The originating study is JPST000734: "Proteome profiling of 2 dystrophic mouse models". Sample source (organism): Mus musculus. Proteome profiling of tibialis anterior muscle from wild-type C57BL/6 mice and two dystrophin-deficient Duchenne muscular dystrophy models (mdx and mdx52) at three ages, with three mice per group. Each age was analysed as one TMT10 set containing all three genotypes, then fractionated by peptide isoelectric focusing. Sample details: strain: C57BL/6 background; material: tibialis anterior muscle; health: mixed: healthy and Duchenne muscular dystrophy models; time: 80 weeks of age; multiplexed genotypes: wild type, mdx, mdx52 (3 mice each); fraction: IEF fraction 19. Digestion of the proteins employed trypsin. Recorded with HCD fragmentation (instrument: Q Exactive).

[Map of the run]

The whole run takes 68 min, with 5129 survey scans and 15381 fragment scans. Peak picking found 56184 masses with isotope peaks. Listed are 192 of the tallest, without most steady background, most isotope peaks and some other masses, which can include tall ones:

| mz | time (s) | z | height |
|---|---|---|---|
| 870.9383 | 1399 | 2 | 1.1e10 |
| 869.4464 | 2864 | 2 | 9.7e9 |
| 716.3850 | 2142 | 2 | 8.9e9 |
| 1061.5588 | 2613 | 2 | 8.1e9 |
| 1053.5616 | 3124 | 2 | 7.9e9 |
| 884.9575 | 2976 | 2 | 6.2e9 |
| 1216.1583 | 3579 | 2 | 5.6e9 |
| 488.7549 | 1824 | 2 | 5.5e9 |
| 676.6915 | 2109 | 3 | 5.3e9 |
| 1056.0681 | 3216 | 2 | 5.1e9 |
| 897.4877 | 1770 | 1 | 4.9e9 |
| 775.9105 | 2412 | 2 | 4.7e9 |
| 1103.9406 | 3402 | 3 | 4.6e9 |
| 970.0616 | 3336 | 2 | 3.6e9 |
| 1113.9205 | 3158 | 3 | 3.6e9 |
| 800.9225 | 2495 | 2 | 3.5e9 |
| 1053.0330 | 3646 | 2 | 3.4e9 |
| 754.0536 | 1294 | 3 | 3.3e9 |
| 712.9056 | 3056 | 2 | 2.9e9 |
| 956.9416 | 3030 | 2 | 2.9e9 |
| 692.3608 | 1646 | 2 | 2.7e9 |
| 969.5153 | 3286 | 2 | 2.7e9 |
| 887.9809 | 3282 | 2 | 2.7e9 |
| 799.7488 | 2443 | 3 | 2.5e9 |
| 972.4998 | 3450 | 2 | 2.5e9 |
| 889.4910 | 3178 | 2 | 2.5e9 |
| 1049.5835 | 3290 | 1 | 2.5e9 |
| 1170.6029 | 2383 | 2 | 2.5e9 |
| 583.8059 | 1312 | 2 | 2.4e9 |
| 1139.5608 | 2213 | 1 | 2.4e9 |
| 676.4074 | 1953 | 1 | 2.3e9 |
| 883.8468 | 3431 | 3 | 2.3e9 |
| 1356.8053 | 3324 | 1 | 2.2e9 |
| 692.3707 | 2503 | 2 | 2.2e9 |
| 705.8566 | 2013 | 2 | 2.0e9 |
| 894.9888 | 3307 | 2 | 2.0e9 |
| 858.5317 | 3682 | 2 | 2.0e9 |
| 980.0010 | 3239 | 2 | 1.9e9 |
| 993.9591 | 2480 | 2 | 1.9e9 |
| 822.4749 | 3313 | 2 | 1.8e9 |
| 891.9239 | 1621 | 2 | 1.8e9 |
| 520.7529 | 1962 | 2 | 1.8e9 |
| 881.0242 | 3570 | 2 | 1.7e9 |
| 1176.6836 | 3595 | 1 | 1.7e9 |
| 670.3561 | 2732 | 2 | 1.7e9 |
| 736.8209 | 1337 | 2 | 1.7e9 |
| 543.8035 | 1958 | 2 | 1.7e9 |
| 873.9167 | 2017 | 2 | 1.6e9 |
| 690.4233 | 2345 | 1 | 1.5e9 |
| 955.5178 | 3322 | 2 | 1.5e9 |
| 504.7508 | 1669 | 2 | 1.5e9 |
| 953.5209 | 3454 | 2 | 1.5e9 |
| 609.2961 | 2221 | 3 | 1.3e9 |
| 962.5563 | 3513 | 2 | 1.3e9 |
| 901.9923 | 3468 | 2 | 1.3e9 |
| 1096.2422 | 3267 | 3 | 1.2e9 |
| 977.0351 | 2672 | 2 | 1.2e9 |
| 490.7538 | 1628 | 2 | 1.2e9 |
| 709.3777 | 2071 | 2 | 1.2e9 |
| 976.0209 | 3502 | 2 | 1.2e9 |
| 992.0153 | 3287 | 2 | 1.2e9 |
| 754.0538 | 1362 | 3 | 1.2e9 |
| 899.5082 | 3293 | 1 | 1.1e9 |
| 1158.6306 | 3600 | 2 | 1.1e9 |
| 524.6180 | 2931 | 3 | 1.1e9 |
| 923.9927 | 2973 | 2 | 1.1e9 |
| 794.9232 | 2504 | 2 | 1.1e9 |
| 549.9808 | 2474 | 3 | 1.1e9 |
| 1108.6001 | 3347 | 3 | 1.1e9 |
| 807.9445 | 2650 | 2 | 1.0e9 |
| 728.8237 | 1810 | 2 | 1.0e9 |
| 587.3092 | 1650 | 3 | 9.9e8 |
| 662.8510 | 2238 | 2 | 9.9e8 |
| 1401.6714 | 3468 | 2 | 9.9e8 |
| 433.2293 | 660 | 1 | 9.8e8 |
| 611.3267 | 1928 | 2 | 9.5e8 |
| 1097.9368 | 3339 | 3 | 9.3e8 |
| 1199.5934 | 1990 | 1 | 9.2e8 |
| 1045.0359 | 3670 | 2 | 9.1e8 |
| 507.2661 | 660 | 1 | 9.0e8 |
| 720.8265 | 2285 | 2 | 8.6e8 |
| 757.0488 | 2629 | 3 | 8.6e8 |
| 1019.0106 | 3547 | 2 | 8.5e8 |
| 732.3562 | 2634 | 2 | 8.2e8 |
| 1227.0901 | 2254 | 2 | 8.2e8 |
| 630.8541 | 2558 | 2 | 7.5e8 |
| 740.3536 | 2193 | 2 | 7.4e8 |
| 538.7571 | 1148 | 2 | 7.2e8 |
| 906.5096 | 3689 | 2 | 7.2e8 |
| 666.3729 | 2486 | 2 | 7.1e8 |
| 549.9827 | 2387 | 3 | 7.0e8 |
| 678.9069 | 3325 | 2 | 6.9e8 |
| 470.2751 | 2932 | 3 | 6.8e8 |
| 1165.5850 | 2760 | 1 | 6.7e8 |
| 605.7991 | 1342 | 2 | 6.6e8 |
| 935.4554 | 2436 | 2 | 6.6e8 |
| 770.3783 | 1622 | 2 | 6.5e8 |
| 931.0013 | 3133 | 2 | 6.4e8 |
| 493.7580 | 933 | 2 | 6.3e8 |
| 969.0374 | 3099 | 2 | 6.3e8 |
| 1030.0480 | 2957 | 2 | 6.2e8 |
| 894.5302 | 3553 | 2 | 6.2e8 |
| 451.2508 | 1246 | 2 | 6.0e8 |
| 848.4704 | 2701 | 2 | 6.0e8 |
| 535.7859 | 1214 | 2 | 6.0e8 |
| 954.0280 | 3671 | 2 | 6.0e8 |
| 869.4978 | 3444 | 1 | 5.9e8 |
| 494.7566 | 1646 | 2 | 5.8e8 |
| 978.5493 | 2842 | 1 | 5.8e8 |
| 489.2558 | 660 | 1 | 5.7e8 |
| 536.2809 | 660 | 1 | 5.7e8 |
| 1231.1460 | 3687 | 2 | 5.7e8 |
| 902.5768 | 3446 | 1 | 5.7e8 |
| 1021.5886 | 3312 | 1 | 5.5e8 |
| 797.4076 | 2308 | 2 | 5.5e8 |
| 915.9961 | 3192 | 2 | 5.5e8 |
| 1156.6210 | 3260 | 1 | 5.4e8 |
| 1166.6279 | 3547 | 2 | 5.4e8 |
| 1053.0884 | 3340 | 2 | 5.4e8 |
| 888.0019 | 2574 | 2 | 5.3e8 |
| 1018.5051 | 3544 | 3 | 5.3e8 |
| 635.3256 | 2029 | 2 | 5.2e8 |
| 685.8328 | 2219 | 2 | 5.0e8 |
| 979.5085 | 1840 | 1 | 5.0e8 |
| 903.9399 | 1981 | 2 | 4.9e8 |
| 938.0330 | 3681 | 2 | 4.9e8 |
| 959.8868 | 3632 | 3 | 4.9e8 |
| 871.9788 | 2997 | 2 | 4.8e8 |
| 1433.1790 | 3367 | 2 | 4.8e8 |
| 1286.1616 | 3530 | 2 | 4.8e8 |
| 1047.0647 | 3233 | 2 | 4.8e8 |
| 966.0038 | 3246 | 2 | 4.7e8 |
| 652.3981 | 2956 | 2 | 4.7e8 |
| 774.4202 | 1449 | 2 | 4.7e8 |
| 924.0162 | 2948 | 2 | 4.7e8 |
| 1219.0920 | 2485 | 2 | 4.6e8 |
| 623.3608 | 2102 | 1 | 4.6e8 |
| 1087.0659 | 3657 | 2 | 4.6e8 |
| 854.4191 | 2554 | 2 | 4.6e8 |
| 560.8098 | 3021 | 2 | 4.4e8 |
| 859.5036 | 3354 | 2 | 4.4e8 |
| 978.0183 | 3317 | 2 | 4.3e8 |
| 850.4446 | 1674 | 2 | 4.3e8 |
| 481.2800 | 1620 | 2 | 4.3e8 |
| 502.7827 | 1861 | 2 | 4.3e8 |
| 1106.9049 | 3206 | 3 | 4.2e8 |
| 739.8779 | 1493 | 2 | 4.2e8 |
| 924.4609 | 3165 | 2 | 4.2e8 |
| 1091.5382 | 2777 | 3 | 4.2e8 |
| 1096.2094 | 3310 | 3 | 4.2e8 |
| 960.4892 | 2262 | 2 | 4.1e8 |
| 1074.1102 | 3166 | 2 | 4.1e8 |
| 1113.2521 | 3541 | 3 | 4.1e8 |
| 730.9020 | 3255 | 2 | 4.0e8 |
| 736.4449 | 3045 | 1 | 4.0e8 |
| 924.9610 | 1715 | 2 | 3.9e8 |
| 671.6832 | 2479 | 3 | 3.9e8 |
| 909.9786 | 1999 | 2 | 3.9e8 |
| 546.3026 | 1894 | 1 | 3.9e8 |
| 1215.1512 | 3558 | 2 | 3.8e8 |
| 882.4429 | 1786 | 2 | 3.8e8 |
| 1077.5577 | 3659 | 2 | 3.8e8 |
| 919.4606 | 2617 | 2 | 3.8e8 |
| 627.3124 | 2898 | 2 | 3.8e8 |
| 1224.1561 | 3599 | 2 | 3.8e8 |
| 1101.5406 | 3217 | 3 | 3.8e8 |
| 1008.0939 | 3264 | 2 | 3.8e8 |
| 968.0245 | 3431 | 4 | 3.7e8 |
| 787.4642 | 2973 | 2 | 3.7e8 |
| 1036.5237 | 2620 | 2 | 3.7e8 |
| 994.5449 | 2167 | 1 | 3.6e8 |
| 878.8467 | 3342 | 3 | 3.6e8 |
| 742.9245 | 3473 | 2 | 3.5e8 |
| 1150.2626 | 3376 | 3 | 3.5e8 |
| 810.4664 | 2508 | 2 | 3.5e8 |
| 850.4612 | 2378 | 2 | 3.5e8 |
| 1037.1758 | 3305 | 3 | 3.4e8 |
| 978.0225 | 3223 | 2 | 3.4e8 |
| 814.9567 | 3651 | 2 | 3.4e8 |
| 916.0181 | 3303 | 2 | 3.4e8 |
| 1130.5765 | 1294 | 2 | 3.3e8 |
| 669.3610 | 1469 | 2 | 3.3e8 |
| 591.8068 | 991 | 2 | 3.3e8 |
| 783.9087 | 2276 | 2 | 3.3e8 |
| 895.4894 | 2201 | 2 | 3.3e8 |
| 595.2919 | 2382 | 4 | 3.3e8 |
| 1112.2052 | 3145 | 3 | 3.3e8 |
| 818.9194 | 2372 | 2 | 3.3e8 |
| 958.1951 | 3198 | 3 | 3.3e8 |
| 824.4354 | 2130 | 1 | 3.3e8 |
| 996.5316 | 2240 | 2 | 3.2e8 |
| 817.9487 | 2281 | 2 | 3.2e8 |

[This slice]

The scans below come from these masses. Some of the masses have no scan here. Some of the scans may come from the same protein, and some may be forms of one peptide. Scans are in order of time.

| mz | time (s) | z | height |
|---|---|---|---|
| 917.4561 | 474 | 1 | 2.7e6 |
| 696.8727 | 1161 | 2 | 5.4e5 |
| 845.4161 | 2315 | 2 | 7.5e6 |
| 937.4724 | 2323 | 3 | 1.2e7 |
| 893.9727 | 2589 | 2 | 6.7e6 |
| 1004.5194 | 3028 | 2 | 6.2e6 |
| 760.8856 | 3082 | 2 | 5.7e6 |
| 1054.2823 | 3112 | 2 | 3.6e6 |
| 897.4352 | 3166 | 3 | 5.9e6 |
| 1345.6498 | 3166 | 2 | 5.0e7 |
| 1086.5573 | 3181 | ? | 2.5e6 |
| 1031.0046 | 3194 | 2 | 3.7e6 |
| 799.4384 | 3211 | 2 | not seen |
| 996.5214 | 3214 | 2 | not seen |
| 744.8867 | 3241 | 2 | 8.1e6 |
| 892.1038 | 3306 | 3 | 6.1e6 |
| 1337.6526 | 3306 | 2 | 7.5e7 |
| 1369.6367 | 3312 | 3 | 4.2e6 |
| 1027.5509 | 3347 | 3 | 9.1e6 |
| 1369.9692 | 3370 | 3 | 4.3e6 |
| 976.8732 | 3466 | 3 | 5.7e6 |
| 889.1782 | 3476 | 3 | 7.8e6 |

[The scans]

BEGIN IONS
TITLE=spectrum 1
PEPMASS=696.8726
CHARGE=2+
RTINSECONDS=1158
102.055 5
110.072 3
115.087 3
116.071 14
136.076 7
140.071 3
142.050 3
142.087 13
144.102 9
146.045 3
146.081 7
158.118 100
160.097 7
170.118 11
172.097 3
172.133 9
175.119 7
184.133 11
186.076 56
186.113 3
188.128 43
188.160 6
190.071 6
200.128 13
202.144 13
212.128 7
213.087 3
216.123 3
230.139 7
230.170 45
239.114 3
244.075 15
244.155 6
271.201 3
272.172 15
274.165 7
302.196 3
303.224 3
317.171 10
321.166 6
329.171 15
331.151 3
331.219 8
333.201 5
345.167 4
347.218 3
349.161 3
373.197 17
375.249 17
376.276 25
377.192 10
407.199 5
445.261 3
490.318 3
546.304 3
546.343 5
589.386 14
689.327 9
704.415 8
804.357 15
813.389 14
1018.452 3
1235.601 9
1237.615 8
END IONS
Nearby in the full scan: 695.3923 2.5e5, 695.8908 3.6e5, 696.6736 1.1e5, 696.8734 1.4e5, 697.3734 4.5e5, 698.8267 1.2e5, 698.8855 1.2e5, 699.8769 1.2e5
Fragment annotation: 376.276 (y1 +K[+229.1629]) | 490.318 (y2 +N) | 589.386 (y3 +V) | 704.415 (y4 +D) | 331.219 (b1 +[+229.1629]-T) | 445.261 (b2 +N) | 689.327 (b4 +ED) | 804.357 (b5 +D) | 303.224 (a1) | 546.304 (a3) | 102.055 (immonium E) | 230.170 (intact tag)
Likeliest peptide: [+229.1629]-TNEDDVNK[+229.1629]
Est. probability: 90%
Other contenders: none
Source protein: Uncharacterized protein KIAA1143 homolog (Q8K039)

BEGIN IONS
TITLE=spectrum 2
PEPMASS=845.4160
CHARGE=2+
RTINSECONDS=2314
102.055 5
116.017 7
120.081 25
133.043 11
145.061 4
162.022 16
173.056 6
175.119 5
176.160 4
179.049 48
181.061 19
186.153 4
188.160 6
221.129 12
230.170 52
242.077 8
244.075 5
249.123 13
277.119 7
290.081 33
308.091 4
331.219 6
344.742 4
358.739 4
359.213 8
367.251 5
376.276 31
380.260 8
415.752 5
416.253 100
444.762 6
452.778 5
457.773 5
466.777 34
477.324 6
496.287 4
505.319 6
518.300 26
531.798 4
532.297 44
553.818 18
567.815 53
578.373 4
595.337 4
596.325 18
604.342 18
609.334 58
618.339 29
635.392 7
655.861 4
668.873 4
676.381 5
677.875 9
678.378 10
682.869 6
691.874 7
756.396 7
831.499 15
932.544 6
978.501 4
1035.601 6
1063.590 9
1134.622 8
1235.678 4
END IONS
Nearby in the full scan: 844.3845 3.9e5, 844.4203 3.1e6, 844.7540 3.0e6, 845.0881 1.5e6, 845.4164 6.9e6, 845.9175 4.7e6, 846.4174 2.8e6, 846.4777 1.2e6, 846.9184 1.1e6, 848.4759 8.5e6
Fragment annotation: 179.049 (y1 +C[+57.0215]) | 308.091 (y2 +E) | 359.213 (b1 +[+229.1629]-E) | 831.499 (b3 +K[+229.1629]D) | 932.544 (b4 +T) | 1063.590 (b5 +M) | 532.297 (b5 2+) | 1134.622 (b6 +A) | 567.815 (b6 2+) | 1235.678 (b7 +T) | 618.339 (b7 2+) | 691.874 (b8 2+ +F) | 756.396 (b9 2+ +E) | 290.081 (y2-H2O) | 609.334 (b7-H2O 2+) | 682.869 (b8-H2O 2+) | 331.219 (a1) | 221.129 (int TF-CO) | 249.123 (int TF) | 277.119 (int FE) | 102.055 (immonium E) | 120.081 (immonium F) | 133.043 (immonium C(cam)) | 230.170 (intact tag)
Likeliest peptide: [+229.1629]-EK[+229.1629]DTMATFEC[+57.0215]
Est. probability: 99%
Other contenders: none
Source protein: Titin (Ttn, A2ASS6)

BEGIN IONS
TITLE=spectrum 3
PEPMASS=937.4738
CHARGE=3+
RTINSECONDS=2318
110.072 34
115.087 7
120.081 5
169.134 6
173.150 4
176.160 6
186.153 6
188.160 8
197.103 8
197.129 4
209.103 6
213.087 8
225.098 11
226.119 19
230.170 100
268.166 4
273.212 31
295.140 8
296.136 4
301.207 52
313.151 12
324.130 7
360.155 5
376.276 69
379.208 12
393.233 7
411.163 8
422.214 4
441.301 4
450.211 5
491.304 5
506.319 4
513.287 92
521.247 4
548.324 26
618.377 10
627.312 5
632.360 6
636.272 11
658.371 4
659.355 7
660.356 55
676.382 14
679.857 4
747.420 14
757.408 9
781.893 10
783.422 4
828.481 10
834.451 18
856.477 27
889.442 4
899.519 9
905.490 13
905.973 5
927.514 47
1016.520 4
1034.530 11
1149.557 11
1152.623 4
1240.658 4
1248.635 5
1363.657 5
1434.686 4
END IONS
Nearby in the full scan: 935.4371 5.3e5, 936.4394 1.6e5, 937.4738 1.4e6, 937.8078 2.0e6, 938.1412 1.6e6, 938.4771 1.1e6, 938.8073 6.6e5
Fragment annotation: 376.276 (y1 +K[+229.1629]) | 491.304 (y2 +D) | 548.324 (y3 +G) | 676.382 (y4 +Q) | 747.420 (y5 +A) | 834.451 (y6 +S) | 905.490 (y7 +A) | 1034.530 (y8 +E) | 1149.557 (y9 +D) | 1248.635 (y10 +V) | 1363.657 (y11 +D) | 1434.686 (y12 +A) | 301.207 (b1 +[+229.1629]-A) | 513.287 (b3 +PD) | 660.356 (b4 +F) | 757.408 (b5 +P) | 856.477 (b6 +V) | 927.514 (b7 +A) | 1152.623 (b9 +PQ) | 781.893 (b13 2+) | 658.371 (y4-H2O) | 659.355 (y4-NH3) | 1016.520 (y8-H2O) | 679.857 (b11-H2O 2+) | 273.212 (a1) | 632.360 (a4) | 828.481 (a6) | 899.519 (a7) | 169.134 (int PV-CO) | 197.103 (int SH-CO) | 197.129 (int PV) | 209.103 (int HA) | 213.087 (int PD) | 225.098 (int SH) | 226.119 (int PQ) | 268.166 (int PVA) | 295.140 (int PQS-H2O) | 296.136 (int SHA) | 313.151 (int PQS) | 324.130 (int HAD) | 360.155 (int PDF) | 411.163 (int SHAD) | 450.211 (int PQSH) | 521.247 (int PQSHA) | 627.312 (int PDFPVA) | 636.272 (int PQSHAD) | 110.072 (immonium H) | 120.081 (immonium F) | 230.170 (intact tag)
Likeliest peptide: [+229.1629]-APDFPVAPQSHADVDEASAQGDK[+229.1629]
Est. probability: 99%
Other contenders: none
Source protein: Transforming, acidic coiled-coil containing protein 2 (Tacc2, E9Q8T1)

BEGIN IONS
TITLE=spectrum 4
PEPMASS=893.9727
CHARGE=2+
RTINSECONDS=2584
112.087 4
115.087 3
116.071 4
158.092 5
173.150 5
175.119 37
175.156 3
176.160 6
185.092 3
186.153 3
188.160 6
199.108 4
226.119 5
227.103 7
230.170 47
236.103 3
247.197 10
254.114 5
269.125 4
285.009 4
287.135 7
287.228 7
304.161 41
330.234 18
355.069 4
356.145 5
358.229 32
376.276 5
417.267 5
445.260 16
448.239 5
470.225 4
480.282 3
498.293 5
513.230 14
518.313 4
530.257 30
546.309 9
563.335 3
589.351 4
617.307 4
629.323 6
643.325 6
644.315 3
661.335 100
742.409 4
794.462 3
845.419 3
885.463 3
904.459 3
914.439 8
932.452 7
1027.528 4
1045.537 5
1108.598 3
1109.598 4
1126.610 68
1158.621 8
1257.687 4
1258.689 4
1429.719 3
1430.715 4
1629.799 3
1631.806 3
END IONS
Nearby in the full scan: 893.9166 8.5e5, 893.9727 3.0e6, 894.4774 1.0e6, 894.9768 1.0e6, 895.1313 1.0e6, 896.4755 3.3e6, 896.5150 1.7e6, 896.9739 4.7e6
Fragment annotation: 175.119 (y1 +R) | 304.161 (y2 +E) | 530.257 (y4 +PE) | 629.323 (y5 +V) | 742.409 (y6 +L) | 1126.610 (y10) | 1429.719 (y13 +STD) | 358.229 (b1 +[+229.1629]-Q) | 445.260 (b2 +S) | 546.309 (b3 +T) | 661.335 (b4 +D) | 845.419 (b6 +PS) | 932.452 (b7 +S) | 1045.537 (b8 +I) | 1158.621 (b9 +L) | 1257.687 (b10 +V) | 158.092 (y1-NH3) | 287.135 (y2-NH3) | 513.230 (y4-NH3) | 1108.598 (y10-H2O) | 643.325 (b4-H2O) | 644.315 (b4-NH3) | 914.439 (b7-H2O) | 1027.528 (b8-H2O) | 330.234 (a1) | 417.267 (a2) | 518.313 (a3) | 904.459 (a7) | 885.463 (parent-NH3 2+) | 185.092 (int PS) | 199.108 (int PE-CO) | 227.103 (int PE) | 356.145 (int PEE) | 498.293 (int PSSIL) | 112.087 (immonium R-NH3) | 230.170 (intact tag) | 1109.598 (y10-H2O M+1) | 1258.689 (b10 M+1) | 1430.715 (y13 M+1)
Likeliest peptide: [+229.1629]-QSTDPSSILVPEER
Est. probability: 99%
Other contenders: none
Source protein: Transforming, acidic coiled-coil containing protein 2 (Tacc2, E9Q8T1)

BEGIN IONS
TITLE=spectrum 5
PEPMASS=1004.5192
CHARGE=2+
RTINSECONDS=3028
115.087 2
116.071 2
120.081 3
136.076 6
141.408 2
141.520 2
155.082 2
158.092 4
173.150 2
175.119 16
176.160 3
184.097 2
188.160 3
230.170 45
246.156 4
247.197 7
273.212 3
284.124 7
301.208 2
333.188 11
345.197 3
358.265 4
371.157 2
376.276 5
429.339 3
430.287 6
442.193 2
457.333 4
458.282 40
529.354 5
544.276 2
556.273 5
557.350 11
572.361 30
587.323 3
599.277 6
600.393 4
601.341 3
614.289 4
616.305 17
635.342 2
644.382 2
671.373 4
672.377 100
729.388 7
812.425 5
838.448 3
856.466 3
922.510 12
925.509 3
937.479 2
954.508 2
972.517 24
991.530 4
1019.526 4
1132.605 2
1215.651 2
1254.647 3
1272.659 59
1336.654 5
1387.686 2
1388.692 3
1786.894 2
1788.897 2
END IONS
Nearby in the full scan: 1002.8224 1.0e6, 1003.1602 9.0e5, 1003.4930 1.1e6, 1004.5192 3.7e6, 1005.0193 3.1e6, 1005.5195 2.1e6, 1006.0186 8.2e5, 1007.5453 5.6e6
Fragment annotation: 175.119 (y1 +R) | 246.156 (y2 +A) | 333.188 (y3 +S) | 616.305 (y6 +PGE) | 729.388 (y7 +L) | 1336.654 (y12) | 458.282 (b1 +[+229.1629]-K[+100.0160]) | 557.350 (b2 +V) | 672.377 (b3 +D) | 856.466 (b5 +PS) | 1019.526 (b6 +Y) | 1132.605 (b7 +L) | 158.092 (y1-NH3) | 599.277 (y6-NH3) | 812.425 (y8-CH4SO) | 925.509 (y9-CH4SO) | 1272.659 (y12-CH4SO) | 1387.686 (y13-CH4SO) | 838.448 (b5-H2O) | 1215.651 (b8-CH4SO) | 430.287 (a1) | 529.354 (a2) | 644.382 (a3) | 991.530 (a6) | 972.517 (parent-CH4SO 2+) | 155.082 (int PG) | 284.124 (int PGE) | 371.157 (int PGES) | 442.193 (int PGESA) | 136.076 (immonium Y) | 230.170 (intact tag) | 1388.692 (y13-CH4SO M+1)
Likeliest peptide: [+229.1629]-K[+100.0160]VDPSYLM[+15.9949]LPGESAR
Est. probability: 90%
Other contenders: none
Source protein: Titin (Ttn, A2ASS6)

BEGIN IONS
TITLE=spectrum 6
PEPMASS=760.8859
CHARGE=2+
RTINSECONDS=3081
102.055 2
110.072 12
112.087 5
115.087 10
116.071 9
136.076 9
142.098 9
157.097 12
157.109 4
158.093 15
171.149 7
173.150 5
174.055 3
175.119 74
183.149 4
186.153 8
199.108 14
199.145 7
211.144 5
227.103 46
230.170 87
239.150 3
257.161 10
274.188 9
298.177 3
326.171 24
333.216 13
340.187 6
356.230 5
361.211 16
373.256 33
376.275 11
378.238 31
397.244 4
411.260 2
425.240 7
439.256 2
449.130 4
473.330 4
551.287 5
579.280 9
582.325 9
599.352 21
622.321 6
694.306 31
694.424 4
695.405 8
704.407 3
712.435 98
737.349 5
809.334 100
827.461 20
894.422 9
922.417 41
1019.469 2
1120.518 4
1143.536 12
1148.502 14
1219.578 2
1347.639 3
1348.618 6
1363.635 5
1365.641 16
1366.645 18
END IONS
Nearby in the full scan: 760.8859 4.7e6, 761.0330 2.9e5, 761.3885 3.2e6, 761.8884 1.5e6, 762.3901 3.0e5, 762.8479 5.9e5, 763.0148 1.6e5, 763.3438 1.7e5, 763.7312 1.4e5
Fragment annotation: 175.119 (y1 +R) | 274.188 (y2 +V) | 373.256 (y3 +V) | 599.352 (y5 +PE) | 712.435 (y6 +L) | 827.461 (y7 +D) | 361.211 (b1 +[+229.1629]-M) | 579.280 (b2 +W[+31.9898]) | 694.306 (b3 +D) | 809.334 (b4 +D) | 922.417 (b5 +L) | 1019.469 (b6 +P) | 157.109 (y1-H2O) | 158.093 (y1-NH3) | 257.161 (y2-NH3) | 356.230 (y3-NH3) | 582.325 (y5-NH3) | 694.424 (y6-H2O) | 695.405 (y6-NH3) | 1143.536 (y9-NH3) | 333.216 (a1) | 551.287 (a2) | 894.422 (a5) | 171.149 (int VV-CO) | 183.149 (int LP-CO) | 199.108 (int PE-CO) | 199.145 (int VV) | 211.144 (int LP) | 227.103 (int PE) | 326.171 (int DLP) | 340.187 (int LPE) | 425.240 (int PEVV) | 439.256 (int LPEV) | 449.130 (int W[+31.9898]DD) | 102.055 (immonium E) | 112.087 (immonium R-NH3) | 230.170 (intact tag)
Likeliest peptide: [+229.1629]-MW[+31.9898]DDLPEVVR
Est. probability: 90%
Other contenders: none
Source protein: D-beta-hydroxybutyrate dehydrogenase, mitochondrial (Bdh1, Q80XN0)

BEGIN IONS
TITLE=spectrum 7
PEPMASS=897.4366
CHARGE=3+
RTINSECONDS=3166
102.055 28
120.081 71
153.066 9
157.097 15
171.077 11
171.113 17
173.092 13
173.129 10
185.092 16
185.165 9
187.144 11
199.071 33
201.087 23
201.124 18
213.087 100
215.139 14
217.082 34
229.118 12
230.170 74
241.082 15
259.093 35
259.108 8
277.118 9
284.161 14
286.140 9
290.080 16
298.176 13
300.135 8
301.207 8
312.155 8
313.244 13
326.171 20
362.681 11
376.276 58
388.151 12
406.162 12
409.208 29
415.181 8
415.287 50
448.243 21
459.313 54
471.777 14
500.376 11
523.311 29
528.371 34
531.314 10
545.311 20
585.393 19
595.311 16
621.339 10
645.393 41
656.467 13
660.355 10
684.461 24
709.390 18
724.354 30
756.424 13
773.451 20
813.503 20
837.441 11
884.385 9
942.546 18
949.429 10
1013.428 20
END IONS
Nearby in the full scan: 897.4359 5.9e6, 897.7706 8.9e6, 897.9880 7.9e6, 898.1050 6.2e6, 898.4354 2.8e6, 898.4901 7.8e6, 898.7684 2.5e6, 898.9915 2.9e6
Fragment annotation: 376.276 (y1 +K[+229.1629]) | 523.311 (y2 +M[+15.9949]) | 709.390 (y3 +W) | 837.441 (y4 +Q) | 301.207 (b1 +[+229.1629]-A) | 448.243 (b2 +M[+15.9949]) | 595.311 (b3 +F) | 724.354 (b4 +E) | 884.385 (b5 +C[+57.0215]) | 1013.428 (b6 +E) | 459.313 (y2-CH4SO) | 645.393 (y3-CH4SO) | 773.451 (y4-CH4SO) | 531.314 (b3-CH4SO) | 660.355 (b4-CH4SO) | 949.429 (b6-CH4SO) | 326.171 (int PDI) | 102.055 (immonium E) | 120.081 (immonium F) | 230.170 (intact tag)
Likeliest peptide: [+229.1629]-AM[+15.9949]FEC[+57.0215]EVSEPDITVQWM[+15.9949]K[+229.1629]
Est. probability: 99%
Other contenders: none
Source protein: Titin (Ttn, A2ASS6)

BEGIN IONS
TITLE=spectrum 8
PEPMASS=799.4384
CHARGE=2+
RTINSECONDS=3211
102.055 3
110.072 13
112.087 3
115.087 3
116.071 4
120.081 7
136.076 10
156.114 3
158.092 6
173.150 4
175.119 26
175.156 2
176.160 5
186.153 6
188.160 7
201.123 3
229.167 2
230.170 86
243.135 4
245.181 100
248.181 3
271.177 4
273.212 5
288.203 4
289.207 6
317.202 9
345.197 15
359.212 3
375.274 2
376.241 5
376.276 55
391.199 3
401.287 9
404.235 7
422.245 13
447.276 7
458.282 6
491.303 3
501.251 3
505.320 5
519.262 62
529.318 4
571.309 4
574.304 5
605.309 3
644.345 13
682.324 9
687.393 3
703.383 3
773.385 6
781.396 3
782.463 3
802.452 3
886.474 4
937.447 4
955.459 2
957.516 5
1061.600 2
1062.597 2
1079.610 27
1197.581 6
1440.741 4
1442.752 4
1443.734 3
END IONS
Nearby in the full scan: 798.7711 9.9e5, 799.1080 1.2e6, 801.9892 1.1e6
Fragment annotation: 175.119 (y1 +R) | 288.203 (y2 +L) | 401.287 (y3 +I) | 1079.610 (y9) | 317.202 (b1 +[+229.1629]-S) | 404.235 (b2 +S) | 519.262 (b3 +N[+0.9840]) | 682.324 (b4 +Y) | 781.396 (b5 +V) | 955.459 (b7 +SS) | 1197.581 (b9 +LE) | 158.092 (y1-NH3) | 271.177 (y2-NH3) | 1061.600 (y9-H2O) | 501.251 (b3-H2O) | 937.447 (b7-H2O) | 289.207 (a1) | 376.241 (a2) | 102.055 (immonium E) | 112.087 (immonium R-NH3) | 136.076 (immonium Y) | 230.170 (intact tag) | 1062.597 (y9-H2O M+1)
Likeliest peptide: [+229.1629]-SSN[+0.9840]YVSSLEILR
Est. probability: 99%
Other contenders: none
Source protein: Titin (Ttn, A2ASS6)

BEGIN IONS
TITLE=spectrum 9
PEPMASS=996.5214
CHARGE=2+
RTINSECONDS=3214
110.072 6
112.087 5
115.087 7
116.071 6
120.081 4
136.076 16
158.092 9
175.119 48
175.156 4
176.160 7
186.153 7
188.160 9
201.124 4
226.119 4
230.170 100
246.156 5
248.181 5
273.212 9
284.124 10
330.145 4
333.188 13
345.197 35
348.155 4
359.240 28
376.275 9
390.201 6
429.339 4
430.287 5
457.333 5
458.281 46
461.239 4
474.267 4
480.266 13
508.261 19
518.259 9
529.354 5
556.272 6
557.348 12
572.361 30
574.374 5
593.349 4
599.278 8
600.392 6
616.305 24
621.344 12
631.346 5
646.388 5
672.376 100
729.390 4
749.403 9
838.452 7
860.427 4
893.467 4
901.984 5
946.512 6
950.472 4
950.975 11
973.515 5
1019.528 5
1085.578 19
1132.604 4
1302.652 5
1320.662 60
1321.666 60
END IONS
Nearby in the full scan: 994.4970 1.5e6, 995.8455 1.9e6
Compared with scan 5, this peptide measures about 16.00 Da lighter. Shared peaks include that scan's b3, b6, b7, y1, y2, y3, y6 and y7. Shifted by that mass: that scan's y12 to 1320.662.
Fragment annotation: 175.119 (y1 +R) | 246.156 (y2 +A) | 333.188 (y3 +S) | 616.305 (y6 +PGE) | 729.390 (y7 +L) | 860.427 (y8 +M) | 973.515 (y9 +L) | 1320.662 (y12 +PSY) | 458.281 (b1 +[+229.1629]-K[+100.0160]) | 557.348 (b2 +V) | 672.376 (b3 +D) | 1019.528 (b6 +PSY) | 1132.604 (b7 +L) | 158.092 (y1-NH3) | 599.278 (y6-NH3) | 1302.652 (y12-H2O) | 838.452 (b5-H2O) | 430.287 (a1) | 529.354 (a2) | 284.124 (int PGE) | 330.145 (int PSY-H2O) | 348.155 (int PSY) | 461.239 (int PSYL) | 112.087 (immonium R-NH3) | 136.076 (immonium Y) | 230.170 (intact tag) | 1321.666 (y12 M+1)
Likeliest peptide: [+229.1629]-K[+100.0160]VDPSYLMLPGESAR
Est. probability: 90%
Other contenders: none
Source protein: Titin (Ttn, A2ASS6)

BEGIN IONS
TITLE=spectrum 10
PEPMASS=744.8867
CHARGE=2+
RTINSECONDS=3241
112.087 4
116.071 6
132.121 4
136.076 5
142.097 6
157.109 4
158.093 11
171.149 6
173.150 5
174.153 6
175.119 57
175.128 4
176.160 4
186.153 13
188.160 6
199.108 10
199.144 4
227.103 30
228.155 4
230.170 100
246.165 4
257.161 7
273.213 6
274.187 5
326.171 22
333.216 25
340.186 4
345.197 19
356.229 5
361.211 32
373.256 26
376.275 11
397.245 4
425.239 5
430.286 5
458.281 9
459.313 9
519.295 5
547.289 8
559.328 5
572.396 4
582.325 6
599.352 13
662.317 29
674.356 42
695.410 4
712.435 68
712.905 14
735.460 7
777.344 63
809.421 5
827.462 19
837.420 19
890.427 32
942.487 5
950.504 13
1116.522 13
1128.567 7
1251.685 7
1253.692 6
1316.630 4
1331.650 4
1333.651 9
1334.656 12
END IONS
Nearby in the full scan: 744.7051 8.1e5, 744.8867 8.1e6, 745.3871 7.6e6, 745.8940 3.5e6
Relative to scan 6, this peptide measures about 32.00 Da lighter. Shared peaks include scan 6's b1, y1, y2, y3, y5, y6 and y7. Moved by the same mass: scan 6's b2 to 547.289, b3 to 662.317, b4 to 777.344, b5 to 890.427.
Fragment annotation: 175.119 (y1 +R) | 274.187 (y2 +V) | 373.256 (y3 +V) | 599.352 (y5 +PE) | 712.435 (y6 +L) | 827.462 (y7 +D) | 942.487 (y8 +D) | 1128.567 (y9 +W) | 361.211 (b1 +[+229.1629]-M) | 547.289 (b2 +W) | 662.317 (b3 +D) | 777.344 (b4 +D) | 890.427 (b5 +L) | 1116.522 (b7 +PE) | 157.109 (y1-H2O) | 158.093 (y1-NH3) | 257.161 (y2-NH3) | 356.229 (y3-NH3) | 582.325 (y5-NH3) | 695.410 (y6-NH3) | 333.216 (a1) | 519.295 (a2) | 171.149 (int VV-CO) | 199.108 (int PE-CO) | 199.144 (int VV) | 227.103 (int PE) | 326.171 (int DLP) | 340.186 (int LPE) | 425.239 (int PEVV) | 112.087 (immonium R-NH3) | 230.170 (intact tag)
Likeliest peptide: [+229.1629]-MWDDLPEVVR
Est. probability: 99%
Other contenders: none
Source protein: D-beta-hydroxybutyrate dehydrogenase, mitochondrial (Bdh1, Q80XN0)

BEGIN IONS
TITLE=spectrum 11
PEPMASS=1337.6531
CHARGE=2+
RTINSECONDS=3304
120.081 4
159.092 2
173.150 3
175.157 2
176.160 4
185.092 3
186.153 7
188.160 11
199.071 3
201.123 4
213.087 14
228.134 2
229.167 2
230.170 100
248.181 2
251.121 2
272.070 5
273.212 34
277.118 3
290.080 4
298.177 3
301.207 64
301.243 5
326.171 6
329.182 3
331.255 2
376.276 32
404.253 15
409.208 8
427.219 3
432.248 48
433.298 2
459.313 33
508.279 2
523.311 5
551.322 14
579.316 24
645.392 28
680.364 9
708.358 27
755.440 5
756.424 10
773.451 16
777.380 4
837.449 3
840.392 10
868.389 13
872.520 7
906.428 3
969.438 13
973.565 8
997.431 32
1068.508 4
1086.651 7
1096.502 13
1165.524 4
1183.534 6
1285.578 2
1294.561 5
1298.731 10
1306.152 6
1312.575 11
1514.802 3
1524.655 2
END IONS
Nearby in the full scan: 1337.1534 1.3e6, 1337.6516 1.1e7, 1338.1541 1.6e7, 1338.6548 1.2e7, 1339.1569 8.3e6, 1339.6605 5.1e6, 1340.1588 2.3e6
Compared with scan 7, this peptide measures about 16.00 Da lighter. The peaks in common include that scan's b1, y1, y2 and y4. Moved by the same mass: scan 7's b2 to 432.248, b3 to 579.316, b4 to 708.358, b5 to 868.389, b6 to 997.431.
Fragment annotation: 376.276 (y1 +K[+229.1629]) | 523.311 (y2 +M[+15.9949]) | 837.449 (y4 +QW) | 301.207 (b1 +[+229.1629]-A) | 432.248 (b2 +M) | 579.316 (b3 +F) | 708.358 (b4 +E) | 868.389 (b5 +C[+57.0215]) | 997.431 (b6 +E) | 1096.502 (b7 +V) | 1183.534 (b8 +S) | 1312.575 (b9 +E) | 1524.655 (b11 +PD) | 459.313 (y2-CH4SO) | 645.392 (y3-CH4SO) | 773.451 (y4-CH4SO) | 872.520 (y5-CH4SO) | 973.565 (y6-CH4SO) | 1086.651 (y7-CH4SO) | 1298.731 (y9-CH4SO) | 1514.802 (y11-CH4SO) | 1165.524 (b8-H2O) | 1294.561 (b9-H2O) | 273.212 (a1) | 404.253 (a2) | 551.322 (a3) | 680.364 (a4) | 840.392 (a5) | 969.438 (a6) | 1068.508 (a7) | 185.092 (int PD-CO) | 201.123 (int TV) | 213.087 (int PD) | 228.134 (int VQ) | 272.070 (int EC[+57.0215]-H2O) | 277.118 (int FE) | 290.080 (int EC[+57.0215]) | 326.171 (int PDI) | 329.182 (int TVQ) | 427.219 (int PDIT) | 120.081 (immonium F) | 159.092 (immonium W) | 230.170 (intact tag)
Likeliest peptide: [+229.1629]-AMFEC[+57.0215]EVSEPDITVQWM[+15.9949]K[+229.1629]
Est. probability: 99%
Other contenders: none
Source protein: Titin (Ttn, A2ASS6)

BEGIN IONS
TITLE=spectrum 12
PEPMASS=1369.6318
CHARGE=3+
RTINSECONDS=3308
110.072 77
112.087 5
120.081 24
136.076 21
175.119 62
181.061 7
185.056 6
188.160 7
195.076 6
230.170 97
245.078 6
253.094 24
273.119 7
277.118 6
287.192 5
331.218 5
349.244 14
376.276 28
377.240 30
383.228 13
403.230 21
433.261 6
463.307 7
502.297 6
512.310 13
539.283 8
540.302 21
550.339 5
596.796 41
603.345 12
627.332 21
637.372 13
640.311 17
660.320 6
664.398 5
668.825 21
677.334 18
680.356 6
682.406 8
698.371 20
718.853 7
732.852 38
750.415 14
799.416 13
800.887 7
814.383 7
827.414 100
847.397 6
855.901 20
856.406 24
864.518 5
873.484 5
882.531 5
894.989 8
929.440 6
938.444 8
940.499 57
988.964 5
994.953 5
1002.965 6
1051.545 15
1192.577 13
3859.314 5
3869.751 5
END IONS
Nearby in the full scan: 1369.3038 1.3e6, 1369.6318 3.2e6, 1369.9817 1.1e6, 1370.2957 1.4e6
Fragment annotation: 175.119 (y1 +R) | 403.230 (y3 +LD) | 502.297 (y4 +V) | 603.345 (y5 +T) | 750.415 (y6 +F) | 994.953 (y18 2+) | 377.240 (b1 +[+229.1629]-F) | 540.302 (b2 +Y) | 627.332 (b3 +S) | 698.371 (b4 +A) | 827.414 (b5 +E) | 940.499 (b6 +L) | 539.283 (b7 2+ +H) | 1192.577 (b8 +D) | 596.796 (b8 2+) | 640.311 (b9 2+ +S) | 668.825 (b10 2+ +G) | 732.852 (b11 2+ +Q) | 814.383 (b12 2+ +Y) | 938.444 (b14 2+ +TF) | 1002.965 (b15 2+ +E) | 273.119 (y2-NH3) | 680.356 (b4-H2O) | 855.901 (b13-H2O 2+) | 929.440 (b14-H2O 2+) | 349.244 (a1) | 512.310 (a2) | 799.416 (a5) | 253.094 (int HD) | 277.118 (int FE) | 110.072 (immonium H) | 112.087 (immonium R-NH3) | 120.081 (immonium F) | 136.076 (immonium Y) | 230.170 (intact tag) | 856.406 (b13-H2O 2+ M+1)
Likeliest peptide: [+229.1629]-FYSAELHDSGQYTFEISNEVGSSSC[+57.0215]ETTFTVLDR isolated at M+1
Est. probability: 90%
Other contenders: [+229.1629]-FYSAELHDSGQYTFEISN[+0.9840]EVGSSSC[+57.0215]ETTFTVLDR (confidence 10%)
Deamidation and a 13C precursor both add about 1 Da.
Source protein: Titin (Ttn, A2ASS6)

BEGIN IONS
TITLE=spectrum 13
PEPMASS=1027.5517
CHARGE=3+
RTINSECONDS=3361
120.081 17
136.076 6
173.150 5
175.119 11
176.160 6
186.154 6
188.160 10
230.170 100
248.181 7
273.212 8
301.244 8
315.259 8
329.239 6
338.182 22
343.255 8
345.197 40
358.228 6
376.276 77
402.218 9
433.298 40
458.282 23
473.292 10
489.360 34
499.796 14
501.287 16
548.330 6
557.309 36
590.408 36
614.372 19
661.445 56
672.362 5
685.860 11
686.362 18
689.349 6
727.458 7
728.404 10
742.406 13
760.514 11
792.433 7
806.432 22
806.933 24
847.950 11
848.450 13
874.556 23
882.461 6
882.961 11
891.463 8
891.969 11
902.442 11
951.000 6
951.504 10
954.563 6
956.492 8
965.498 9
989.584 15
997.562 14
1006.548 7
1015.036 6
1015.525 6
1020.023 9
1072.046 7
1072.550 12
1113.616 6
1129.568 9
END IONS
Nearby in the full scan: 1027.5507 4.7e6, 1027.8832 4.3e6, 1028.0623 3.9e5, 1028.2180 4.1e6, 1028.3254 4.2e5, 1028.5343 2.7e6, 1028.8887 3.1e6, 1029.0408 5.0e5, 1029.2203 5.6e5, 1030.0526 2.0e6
Fragment annotation: 376.276 (y1 +K[+229.1629]) | 489.360 (y2 +L) | 590.408 (y3 +T) | 661.445 (y4 +A) | 760.514 (y5 +V) | 874.556 (y6 +N) | 989.584 (y7 +D) | 345.197 (b1 +[+229.1629]-D) | 402.218 (b2 +G) | 501.287 (b3 +V) | 614.372 (b4 +L) | 727.458 (b5 +L) | 499.796 (b7 2+ +RD) | 1113.616 (b8 +D) | 557.309 (b8 2+) | 685.860 (b10 2+ +E[+14.0157]N) | 742.406 (b11 2+ +L) | 806.432 (b12 2+ +Q) | 473.292 (a3) | 120.081 (immonium F) | 230.170 (intact tag) | 686.362 (b10 2+ M+1) | 806.933 (b12 2+ M+1)
Likeliest peptide: [+229.1629]-DGVLLRDDE[+14.0157]NLQM[+15.9949]SFVDNVATLK[+229.1629]
Est. probability: 85%
Other contenders: none
Source protein: Titin (Ttn, A2ASS6)

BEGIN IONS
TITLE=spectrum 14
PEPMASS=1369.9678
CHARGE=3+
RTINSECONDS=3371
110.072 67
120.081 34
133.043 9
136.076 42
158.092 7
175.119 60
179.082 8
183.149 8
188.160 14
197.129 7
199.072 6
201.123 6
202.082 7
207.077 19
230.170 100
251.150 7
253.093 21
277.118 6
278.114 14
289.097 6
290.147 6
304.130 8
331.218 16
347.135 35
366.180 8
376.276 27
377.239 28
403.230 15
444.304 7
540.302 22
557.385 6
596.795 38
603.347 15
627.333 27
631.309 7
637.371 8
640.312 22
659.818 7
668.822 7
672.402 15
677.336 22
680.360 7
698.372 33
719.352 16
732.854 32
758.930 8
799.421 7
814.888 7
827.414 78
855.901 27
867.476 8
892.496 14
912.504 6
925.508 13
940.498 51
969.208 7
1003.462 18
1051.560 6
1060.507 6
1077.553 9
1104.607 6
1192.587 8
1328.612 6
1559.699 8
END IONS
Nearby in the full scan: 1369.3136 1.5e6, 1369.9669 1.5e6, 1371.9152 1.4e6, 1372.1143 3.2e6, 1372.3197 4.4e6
Fragment annotation: 175.119 (y1 +R) | 290.147 (y2 +D) | 403.230 (y3 +L) | 603.347 (y5 +TV) | 1328.612 (y11) | 1559.699 (y14 +GSS) | 377.239 (b1 +[+229.1629]-F) | 540.302 (b2 +Y) | 627.333 (b3 +S) | 698.372 (b4 +A) | 827.414 (b5 +E) | 940.498 (b6 +L) | 1077.553 (b7 +H) | 1192.587 (b8 +D) | 596.795 (b8 2+) | 640.312 (b9 2+ +S) | 668.822 (b10 2+ +G) | 732.854 (b11 2+ +Q) | 158.092 (y1-NH3) | 680.360 (b4-H2O) | 631.309 (b9-H2O 2+) | 659.818 (b10-H2O 2+) | 855.901 (b13-H2O 2+) | 799.421 (a5) | 912.504 (a6) | 201.123 (int IS) | 202.082 (int SN) | 251.150 (int LH) | 253.093 (int HD) | 277.118 (int FE) | 366.180 (int LHD) | 110.072 (immonium H) | 120.081 (immonium F) | 133.043 (immonium C(cam)) | 136.076 (immonium Y) | 230.170 (intact tag)
Likeliest peptide: [+229.1629]-FYSAELHDSGQYTFEISNEVGSSSC[+57.0215]ETTFTVLDR isolated at M+2
Est. probability: 95%
Other contenders: none
Source protein: Titin (Ttn, A2ASS6)

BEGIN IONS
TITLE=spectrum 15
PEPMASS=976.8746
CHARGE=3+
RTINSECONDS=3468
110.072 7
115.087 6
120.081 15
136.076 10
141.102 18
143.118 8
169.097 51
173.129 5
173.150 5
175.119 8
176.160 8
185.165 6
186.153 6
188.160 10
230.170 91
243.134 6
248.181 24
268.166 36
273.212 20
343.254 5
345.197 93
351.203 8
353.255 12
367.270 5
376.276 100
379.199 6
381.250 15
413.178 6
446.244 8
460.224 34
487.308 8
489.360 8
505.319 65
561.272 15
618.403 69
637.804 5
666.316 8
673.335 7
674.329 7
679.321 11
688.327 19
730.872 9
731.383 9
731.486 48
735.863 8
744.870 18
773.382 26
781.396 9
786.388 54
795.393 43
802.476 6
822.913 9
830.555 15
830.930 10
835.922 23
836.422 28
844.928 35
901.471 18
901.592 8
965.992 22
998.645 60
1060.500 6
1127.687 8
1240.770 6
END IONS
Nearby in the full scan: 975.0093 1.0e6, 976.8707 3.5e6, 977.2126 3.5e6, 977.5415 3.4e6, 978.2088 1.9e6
Fragment annotation: 376.276 (y1 +K[+229.1629]) | 505.319 (y2 +E) | 618.403 (y3 +I) | 731.486 (y4 +I) | 830.555 (y5 +V) | 901.592 (y6 +A) | 998.645 (y7 +P) | 1127.687 (y8 +E) | 1240.770 (y9 +L) | 345.197 (b1 +[+229.1629]-N[+0.9840]) | 460.224 (b2 +D) | 673.335 (b5 +GGV) | 637.804 (b10 2+) | 688.327 (b11 2+ +T) | 744.870 (b12 2+ +L) | 795.393 (b13 2+ +T) | 844.928 (b14 2+ +V) | 901.471 (b15 2+ +L) | 965.992 (b16 2+ +E) | 487.308 (y2-H2O) | 679.321 (b11-H2O 2+) | 735.863 (b12-H2O 2+) | 786.388 (b13-H2O 2+) | 835.922 (b14-H2O 2+) | 836.422 (b14-NH3 2+) | 141.102 (int PA-CO) | 169.097 (int PA) | 243.134 (int LE) | 268.166 (int PAV) | 381.250 (int PAVI) | 230.170 (intact tag)
Likeliest peptide: [+229.1629]-N[+0.9840]DGGVRENMATLTVLEPAVIIEK[+229.1629]
Est. probability: 99%
Other contenders: none
Source protein: Titin (Ttn, A2ASS6)

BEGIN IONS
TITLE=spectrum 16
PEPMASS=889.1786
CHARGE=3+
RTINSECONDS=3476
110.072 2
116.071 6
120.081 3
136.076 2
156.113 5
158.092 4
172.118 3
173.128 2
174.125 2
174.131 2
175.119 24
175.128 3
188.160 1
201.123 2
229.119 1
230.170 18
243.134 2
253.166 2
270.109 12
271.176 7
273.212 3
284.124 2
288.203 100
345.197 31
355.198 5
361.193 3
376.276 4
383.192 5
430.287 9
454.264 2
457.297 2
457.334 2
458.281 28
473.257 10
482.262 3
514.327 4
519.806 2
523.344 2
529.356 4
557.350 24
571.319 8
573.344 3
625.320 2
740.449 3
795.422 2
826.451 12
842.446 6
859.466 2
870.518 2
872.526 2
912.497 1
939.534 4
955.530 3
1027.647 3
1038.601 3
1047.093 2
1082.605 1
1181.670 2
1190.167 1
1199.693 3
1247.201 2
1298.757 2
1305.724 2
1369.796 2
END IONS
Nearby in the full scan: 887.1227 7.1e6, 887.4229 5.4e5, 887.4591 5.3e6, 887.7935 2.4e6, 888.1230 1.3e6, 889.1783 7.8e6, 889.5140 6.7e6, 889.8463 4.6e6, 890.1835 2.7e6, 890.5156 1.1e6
Fragment annotation: none made
Likeliest peptide: unknown

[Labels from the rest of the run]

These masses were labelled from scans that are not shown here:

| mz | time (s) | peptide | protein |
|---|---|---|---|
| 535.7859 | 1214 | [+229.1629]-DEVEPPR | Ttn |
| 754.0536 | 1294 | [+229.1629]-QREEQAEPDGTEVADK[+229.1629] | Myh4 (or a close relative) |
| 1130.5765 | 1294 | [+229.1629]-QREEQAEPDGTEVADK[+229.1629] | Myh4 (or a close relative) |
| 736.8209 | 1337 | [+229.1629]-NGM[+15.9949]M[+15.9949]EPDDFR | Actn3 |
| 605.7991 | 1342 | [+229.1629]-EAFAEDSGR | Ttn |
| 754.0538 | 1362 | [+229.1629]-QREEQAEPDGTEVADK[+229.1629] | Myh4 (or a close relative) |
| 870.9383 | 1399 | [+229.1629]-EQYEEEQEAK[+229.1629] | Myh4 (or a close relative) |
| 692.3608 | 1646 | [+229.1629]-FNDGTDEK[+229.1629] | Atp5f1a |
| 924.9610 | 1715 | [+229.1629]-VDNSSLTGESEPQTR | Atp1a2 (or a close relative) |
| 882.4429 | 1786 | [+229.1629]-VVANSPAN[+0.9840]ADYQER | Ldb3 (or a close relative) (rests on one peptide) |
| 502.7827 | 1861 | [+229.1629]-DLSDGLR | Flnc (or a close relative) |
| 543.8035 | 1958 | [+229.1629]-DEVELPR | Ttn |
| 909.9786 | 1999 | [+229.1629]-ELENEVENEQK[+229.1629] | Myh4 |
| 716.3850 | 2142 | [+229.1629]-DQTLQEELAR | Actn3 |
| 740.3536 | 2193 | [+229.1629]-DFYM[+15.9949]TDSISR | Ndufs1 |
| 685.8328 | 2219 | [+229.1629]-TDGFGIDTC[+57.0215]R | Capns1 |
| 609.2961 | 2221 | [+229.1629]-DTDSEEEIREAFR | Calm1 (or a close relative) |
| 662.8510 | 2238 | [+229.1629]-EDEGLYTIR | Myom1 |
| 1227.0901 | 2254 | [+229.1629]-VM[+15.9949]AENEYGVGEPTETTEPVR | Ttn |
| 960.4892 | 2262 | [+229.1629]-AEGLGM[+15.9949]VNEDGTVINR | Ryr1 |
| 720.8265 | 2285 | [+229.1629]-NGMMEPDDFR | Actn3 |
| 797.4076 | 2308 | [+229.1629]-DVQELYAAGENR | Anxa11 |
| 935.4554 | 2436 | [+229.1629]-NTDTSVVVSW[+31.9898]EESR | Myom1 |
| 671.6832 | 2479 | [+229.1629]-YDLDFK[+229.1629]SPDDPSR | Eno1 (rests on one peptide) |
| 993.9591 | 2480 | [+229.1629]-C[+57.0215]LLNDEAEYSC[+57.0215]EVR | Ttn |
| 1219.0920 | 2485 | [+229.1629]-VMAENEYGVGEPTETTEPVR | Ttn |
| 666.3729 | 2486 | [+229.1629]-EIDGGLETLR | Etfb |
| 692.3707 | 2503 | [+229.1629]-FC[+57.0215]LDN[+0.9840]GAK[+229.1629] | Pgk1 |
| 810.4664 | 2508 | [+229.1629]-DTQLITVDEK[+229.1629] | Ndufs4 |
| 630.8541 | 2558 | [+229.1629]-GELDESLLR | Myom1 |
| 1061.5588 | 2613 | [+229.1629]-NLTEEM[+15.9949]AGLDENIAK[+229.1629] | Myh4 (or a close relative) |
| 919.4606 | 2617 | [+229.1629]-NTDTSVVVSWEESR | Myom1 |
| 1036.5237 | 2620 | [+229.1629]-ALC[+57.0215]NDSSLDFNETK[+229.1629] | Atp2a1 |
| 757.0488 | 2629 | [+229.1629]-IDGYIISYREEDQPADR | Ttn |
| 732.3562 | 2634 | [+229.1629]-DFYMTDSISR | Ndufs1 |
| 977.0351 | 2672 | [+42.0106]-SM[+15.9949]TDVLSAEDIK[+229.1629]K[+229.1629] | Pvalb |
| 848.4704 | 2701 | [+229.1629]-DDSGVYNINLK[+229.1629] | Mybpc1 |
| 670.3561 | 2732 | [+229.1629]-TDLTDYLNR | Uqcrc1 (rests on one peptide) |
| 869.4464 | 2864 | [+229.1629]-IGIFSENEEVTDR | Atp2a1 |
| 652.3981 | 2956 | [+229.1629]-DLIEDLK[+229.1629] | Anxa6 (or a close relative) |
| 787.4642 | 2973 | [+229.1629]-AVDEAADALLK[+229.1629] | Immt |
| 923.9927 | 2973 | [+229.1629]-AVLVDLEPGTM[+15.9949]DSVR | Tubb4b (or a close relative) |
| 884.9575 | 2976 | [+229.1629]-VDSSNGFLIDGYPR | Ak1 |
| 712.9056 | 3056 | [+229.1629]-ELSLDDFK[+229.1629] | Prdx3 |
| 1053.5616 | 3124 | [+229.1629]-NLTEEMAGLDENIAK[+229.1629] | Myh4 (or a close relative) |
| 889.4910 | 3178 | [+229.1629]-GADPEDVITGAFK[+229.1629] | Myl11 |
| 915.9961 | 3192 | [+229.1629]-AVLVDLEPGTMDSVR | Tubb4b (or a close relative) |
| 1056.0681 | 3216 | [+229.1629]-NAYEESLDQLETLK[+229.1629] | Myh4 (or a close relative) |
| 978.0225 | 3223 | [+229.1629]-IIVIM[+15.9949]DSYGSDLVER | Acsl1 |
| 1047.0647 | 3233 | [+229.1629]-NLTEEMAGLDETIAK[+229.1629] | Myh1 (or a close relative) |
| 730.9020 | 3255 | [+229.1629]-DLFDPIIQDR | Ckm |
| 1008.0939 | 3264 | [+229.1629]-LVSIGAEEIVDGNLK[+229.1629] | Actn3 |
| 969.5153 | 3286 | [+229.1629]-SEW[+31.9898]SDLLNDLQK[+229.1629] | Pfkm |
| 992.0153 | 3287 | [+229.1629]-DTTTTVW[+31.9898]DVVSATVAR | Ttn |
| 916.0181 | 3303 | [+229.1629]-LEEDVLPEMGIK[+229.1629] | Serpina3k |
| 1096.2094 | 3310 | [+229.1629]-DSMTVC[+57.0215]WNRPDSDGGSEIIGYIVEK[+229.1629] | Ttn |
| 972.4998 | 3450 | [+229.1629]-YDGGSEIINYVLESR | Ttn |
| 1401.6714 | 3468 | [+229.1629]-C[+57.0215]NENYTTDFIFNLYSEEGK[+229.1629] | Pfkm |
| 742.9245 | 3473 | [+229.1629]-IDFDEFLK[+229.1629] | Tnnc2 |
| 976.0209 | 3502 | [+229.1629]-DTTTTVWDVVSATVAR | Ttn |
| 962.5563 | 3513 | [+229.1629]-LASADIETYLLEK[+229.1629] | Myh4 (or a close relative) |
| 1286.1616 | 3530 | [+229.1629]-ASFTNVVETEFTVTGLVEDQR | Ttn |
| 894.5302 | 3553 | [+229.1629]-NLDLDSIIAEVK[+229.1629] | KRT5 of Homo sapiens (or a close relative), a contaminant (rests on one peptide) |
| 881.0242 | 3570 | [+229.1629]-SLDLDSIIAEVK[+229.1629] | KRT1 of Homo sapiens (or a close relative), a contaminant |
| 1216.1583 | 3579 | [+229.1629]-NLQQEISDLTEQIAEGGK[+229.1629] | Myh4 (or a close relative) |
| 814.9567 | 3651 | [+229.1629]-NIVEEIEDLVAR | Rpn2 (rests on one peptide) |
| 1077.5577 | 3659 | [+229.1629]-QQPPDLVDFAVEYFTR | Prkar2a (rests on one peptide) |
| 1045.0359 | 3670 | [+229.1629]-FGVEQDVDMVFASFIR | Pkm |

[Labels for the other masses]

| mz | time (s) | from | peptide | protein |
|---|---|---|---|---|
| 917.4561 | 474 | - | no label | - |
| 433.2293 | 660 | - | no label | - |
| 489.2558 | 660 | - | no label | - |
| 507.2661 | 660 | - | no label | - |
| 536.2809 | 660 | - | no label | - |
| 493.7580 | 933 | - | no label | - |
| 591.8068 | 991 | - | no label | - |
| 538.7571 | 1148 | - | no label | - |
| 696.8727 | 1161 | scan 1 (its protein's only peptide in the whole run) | [+229.1629]-TNEDDVNK[+229.1629] | Uncharacterized protein KIAA1143 homolog (Q8K039) (rests on one peptide) |
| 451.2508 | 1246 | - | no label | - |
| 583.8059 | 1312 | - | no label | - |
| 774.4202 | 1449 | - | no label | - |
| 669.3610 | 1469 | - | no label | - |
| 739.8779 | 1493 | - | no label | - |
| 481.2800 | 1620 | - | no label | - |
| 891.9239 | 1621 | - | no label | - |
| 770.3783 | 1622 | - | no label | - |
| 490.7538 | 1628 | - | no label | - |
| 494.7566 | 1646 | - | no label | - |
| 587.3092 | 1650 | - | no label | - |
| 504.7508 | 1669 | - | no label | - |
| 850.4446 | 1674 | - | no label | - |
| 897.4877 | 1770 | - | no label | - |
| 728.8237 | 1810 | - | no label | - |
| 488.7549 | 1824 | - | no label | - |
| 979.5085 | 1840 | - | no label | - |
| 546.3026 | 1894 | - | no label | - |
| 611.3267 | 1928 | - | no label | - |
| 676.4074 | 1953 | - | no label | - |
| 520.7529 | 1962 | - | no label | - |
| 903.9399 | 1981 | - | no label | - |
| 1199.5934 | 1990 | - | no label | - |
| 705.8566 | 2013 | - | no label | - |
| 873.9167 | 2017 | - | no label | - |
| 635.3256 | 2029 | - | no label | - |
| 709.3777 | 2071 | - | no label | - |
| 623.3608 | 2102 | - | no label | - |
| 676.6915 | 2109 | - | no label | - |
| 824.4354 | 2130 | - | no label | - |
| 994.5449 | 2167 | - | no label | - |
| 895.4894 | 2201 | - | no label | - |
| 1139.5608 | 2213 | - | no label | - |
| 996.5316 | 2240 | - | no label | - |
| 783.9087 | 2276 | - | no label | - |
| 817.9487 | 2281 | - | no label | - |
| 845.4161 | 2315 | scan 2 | [+229.1629]-EK[+229.1629]DTMATFEC[+57.0215] | Ttn |
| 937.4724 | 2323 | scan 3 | [+229.1629]-APDFPVAPQSHADVDEASAQGDK[+229.1629] | Tacc2 |
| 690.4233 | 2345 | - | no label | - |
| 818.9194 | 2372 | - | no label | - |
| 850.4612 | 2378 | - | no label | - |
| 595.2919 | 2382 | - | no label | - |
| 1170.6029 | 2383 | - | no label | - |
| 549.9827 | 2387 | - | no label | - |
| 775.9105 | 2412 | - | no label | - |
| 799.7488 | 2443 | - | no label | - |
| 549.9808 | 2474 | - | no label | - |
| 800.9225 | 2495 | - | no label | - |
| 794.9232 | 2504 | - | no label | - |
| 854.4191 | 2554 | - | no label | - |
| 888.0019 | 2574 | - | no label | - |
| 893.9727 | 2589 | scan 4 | [+229.1629]-QSTDPSSILVPEER | Tacc2 |
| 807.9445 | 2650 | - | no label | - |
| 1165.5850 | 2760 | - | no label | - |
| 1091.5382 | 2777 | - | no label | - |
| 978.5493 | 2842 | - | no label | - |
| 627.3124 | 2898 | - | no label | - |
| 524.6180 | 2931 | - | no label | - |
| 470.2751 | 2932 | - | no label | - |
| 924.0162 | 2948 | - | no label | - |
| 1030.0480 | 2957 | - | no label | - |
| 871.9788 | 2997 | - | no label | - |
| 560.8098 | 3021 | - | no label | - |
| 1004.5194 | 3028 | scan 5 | [+229.1629]-K[+100.0160]VDPSYLM[+15.9949]LPGESAR | Ttn |
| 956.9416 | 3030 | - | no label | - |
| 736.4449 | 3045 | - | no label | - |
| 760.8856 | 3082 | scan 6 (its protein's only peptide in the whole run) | [+229.1629]-MW[+31.9898]DDLPEVVR | Bdh1 (rests on one peptide) |
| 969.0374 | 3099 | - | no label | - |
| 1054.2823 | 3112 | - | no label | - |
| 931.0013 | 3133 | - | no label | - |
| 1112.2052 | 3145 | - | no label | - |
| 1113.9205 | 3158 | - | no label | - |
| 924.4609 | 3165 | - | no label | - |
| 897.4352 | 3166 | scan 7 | [+229.1629]-AM[+15.9949]FEC[+57.0215]EVSEPDITVQWM[+15.9949]K[+229.1629] | Ttn |
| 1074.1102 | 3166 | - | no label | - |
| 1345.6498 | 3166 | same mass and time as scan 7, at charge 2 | [+229.1629]-AM[+15.9949]FEC[+57.0215]EVSEPDITVQWM[+15.9949]K[+229.1629] | Ttn |
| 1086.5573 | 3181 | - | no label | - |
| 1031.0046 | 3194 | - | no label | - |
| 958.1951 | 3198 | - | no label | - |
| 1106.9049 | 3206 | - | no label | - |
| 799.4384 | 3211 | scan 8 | [+229.1629]-SSN[+0.9840]YVSSLEILR | Ttn |
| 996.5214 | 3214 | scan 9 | [+229.1629]-K[+100.0160]VDPSYLMLPGESAR | Ttn |
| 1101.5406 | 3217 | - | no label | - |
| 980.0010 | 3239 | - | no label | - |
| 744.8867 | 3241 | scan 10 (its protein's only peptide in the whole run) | [+229.1629]-MWDDLPEVVR | Bdh1 (rests on one peptide) |
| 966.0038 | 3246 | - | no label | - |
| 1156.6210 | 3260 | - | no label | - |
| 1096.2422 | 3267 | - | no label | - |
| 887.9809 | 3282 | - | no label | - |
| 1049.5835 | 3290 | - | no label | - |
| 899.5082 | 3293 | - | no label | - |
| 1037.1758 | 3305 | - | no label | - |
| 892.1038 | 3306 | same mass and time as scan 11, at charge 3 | [+229.1629]-AMFEC[+57.0215]EVSEPDITVQWM[+15.9949]K[+229.1629] | Ttn |
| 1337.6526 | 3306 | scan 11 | [+229.1629]-AMFEC[+57.0215]EVSEPDITVQWM[+15.9949]K[+229.1629] | Ttn |
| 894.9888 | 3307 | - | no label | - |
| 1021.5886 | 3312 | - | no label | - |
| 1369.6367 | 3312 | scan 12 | [+229.1629]-FYSAELHDSGQYTFEISNEVGSSSC[+57.0215]ETTFTVLDR isolated at M+1 | Ttn |
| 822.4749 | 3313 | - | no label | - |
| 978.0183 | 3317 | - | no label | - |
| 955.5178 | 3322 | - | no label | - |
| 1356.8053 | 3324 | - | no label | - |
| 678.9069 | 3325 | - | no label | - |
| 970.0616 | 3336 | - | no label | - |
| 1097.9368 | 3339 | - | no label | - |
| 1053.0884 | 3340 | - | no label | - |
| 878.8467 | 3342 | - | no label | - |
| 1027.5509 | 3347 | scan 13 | [+229.1629]-DGVLLRDDE[+14.0157]NLQM[+15.9949]SFVDNVATLK[+229.1629] | Ttn |
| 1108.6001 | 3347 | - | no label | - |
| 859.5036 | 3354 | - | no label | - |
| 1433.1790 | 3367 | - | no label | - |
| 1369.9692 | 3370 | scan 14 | [+229.1629]-FYSAELHDSGQYTFEISNEVGSSSC[+57.0215]ETTFTVLDR isolated at M+2 | Ttn |
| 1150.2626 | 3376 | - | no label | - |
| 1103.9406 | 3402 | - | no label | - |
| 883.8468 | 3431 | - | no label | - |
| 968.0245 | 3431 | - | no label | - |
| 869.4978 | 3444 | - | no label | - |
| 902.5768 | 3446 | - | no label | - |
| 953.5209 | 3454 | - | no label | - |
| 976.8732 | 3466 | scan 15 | [+229.1629]-N[+0.9840]DGGVRENMATLTVLEPAVIIEK[+229.1629] | Ttn |
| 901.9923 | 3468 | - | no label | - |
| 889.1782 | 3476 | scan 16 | no label | - |
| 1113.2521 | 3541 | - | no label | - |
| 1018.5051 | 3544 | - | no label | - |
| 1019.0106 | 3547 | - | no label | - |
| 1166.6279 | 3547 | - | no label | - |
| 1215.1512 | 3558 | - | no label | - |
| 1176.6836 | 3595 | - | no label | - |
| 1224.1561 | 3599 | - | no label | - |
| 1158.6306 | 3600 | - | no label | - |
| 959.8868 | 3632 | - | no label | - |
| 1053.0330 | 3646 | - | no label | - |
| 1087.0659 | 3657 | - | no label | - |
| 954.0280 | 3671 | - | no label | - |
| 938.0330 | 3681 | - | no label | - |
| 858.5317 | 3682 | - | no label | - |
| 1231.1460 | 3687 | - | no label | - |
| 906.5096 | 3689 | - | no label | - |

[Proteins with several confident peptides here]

- Scans 2, 5, 7, 8, 9, 11, 12, 13, 14 and 15: 7 peptides of Titin (Ttn, A2ASS6). These scans cover residues 2193-2202, 3081-3098, 4394-4405, 4630-4644, 4964-4997, 6575-6597 and 7099-7121 of its 35213 residues.
- Scans 3 and 4: 2 peptides of Transforming, acidic coiled-coil containing protein 2 (Tacc2, E9Q8T1). These scans cover residues 828-841 and 1500-1522 of its 2879 residues.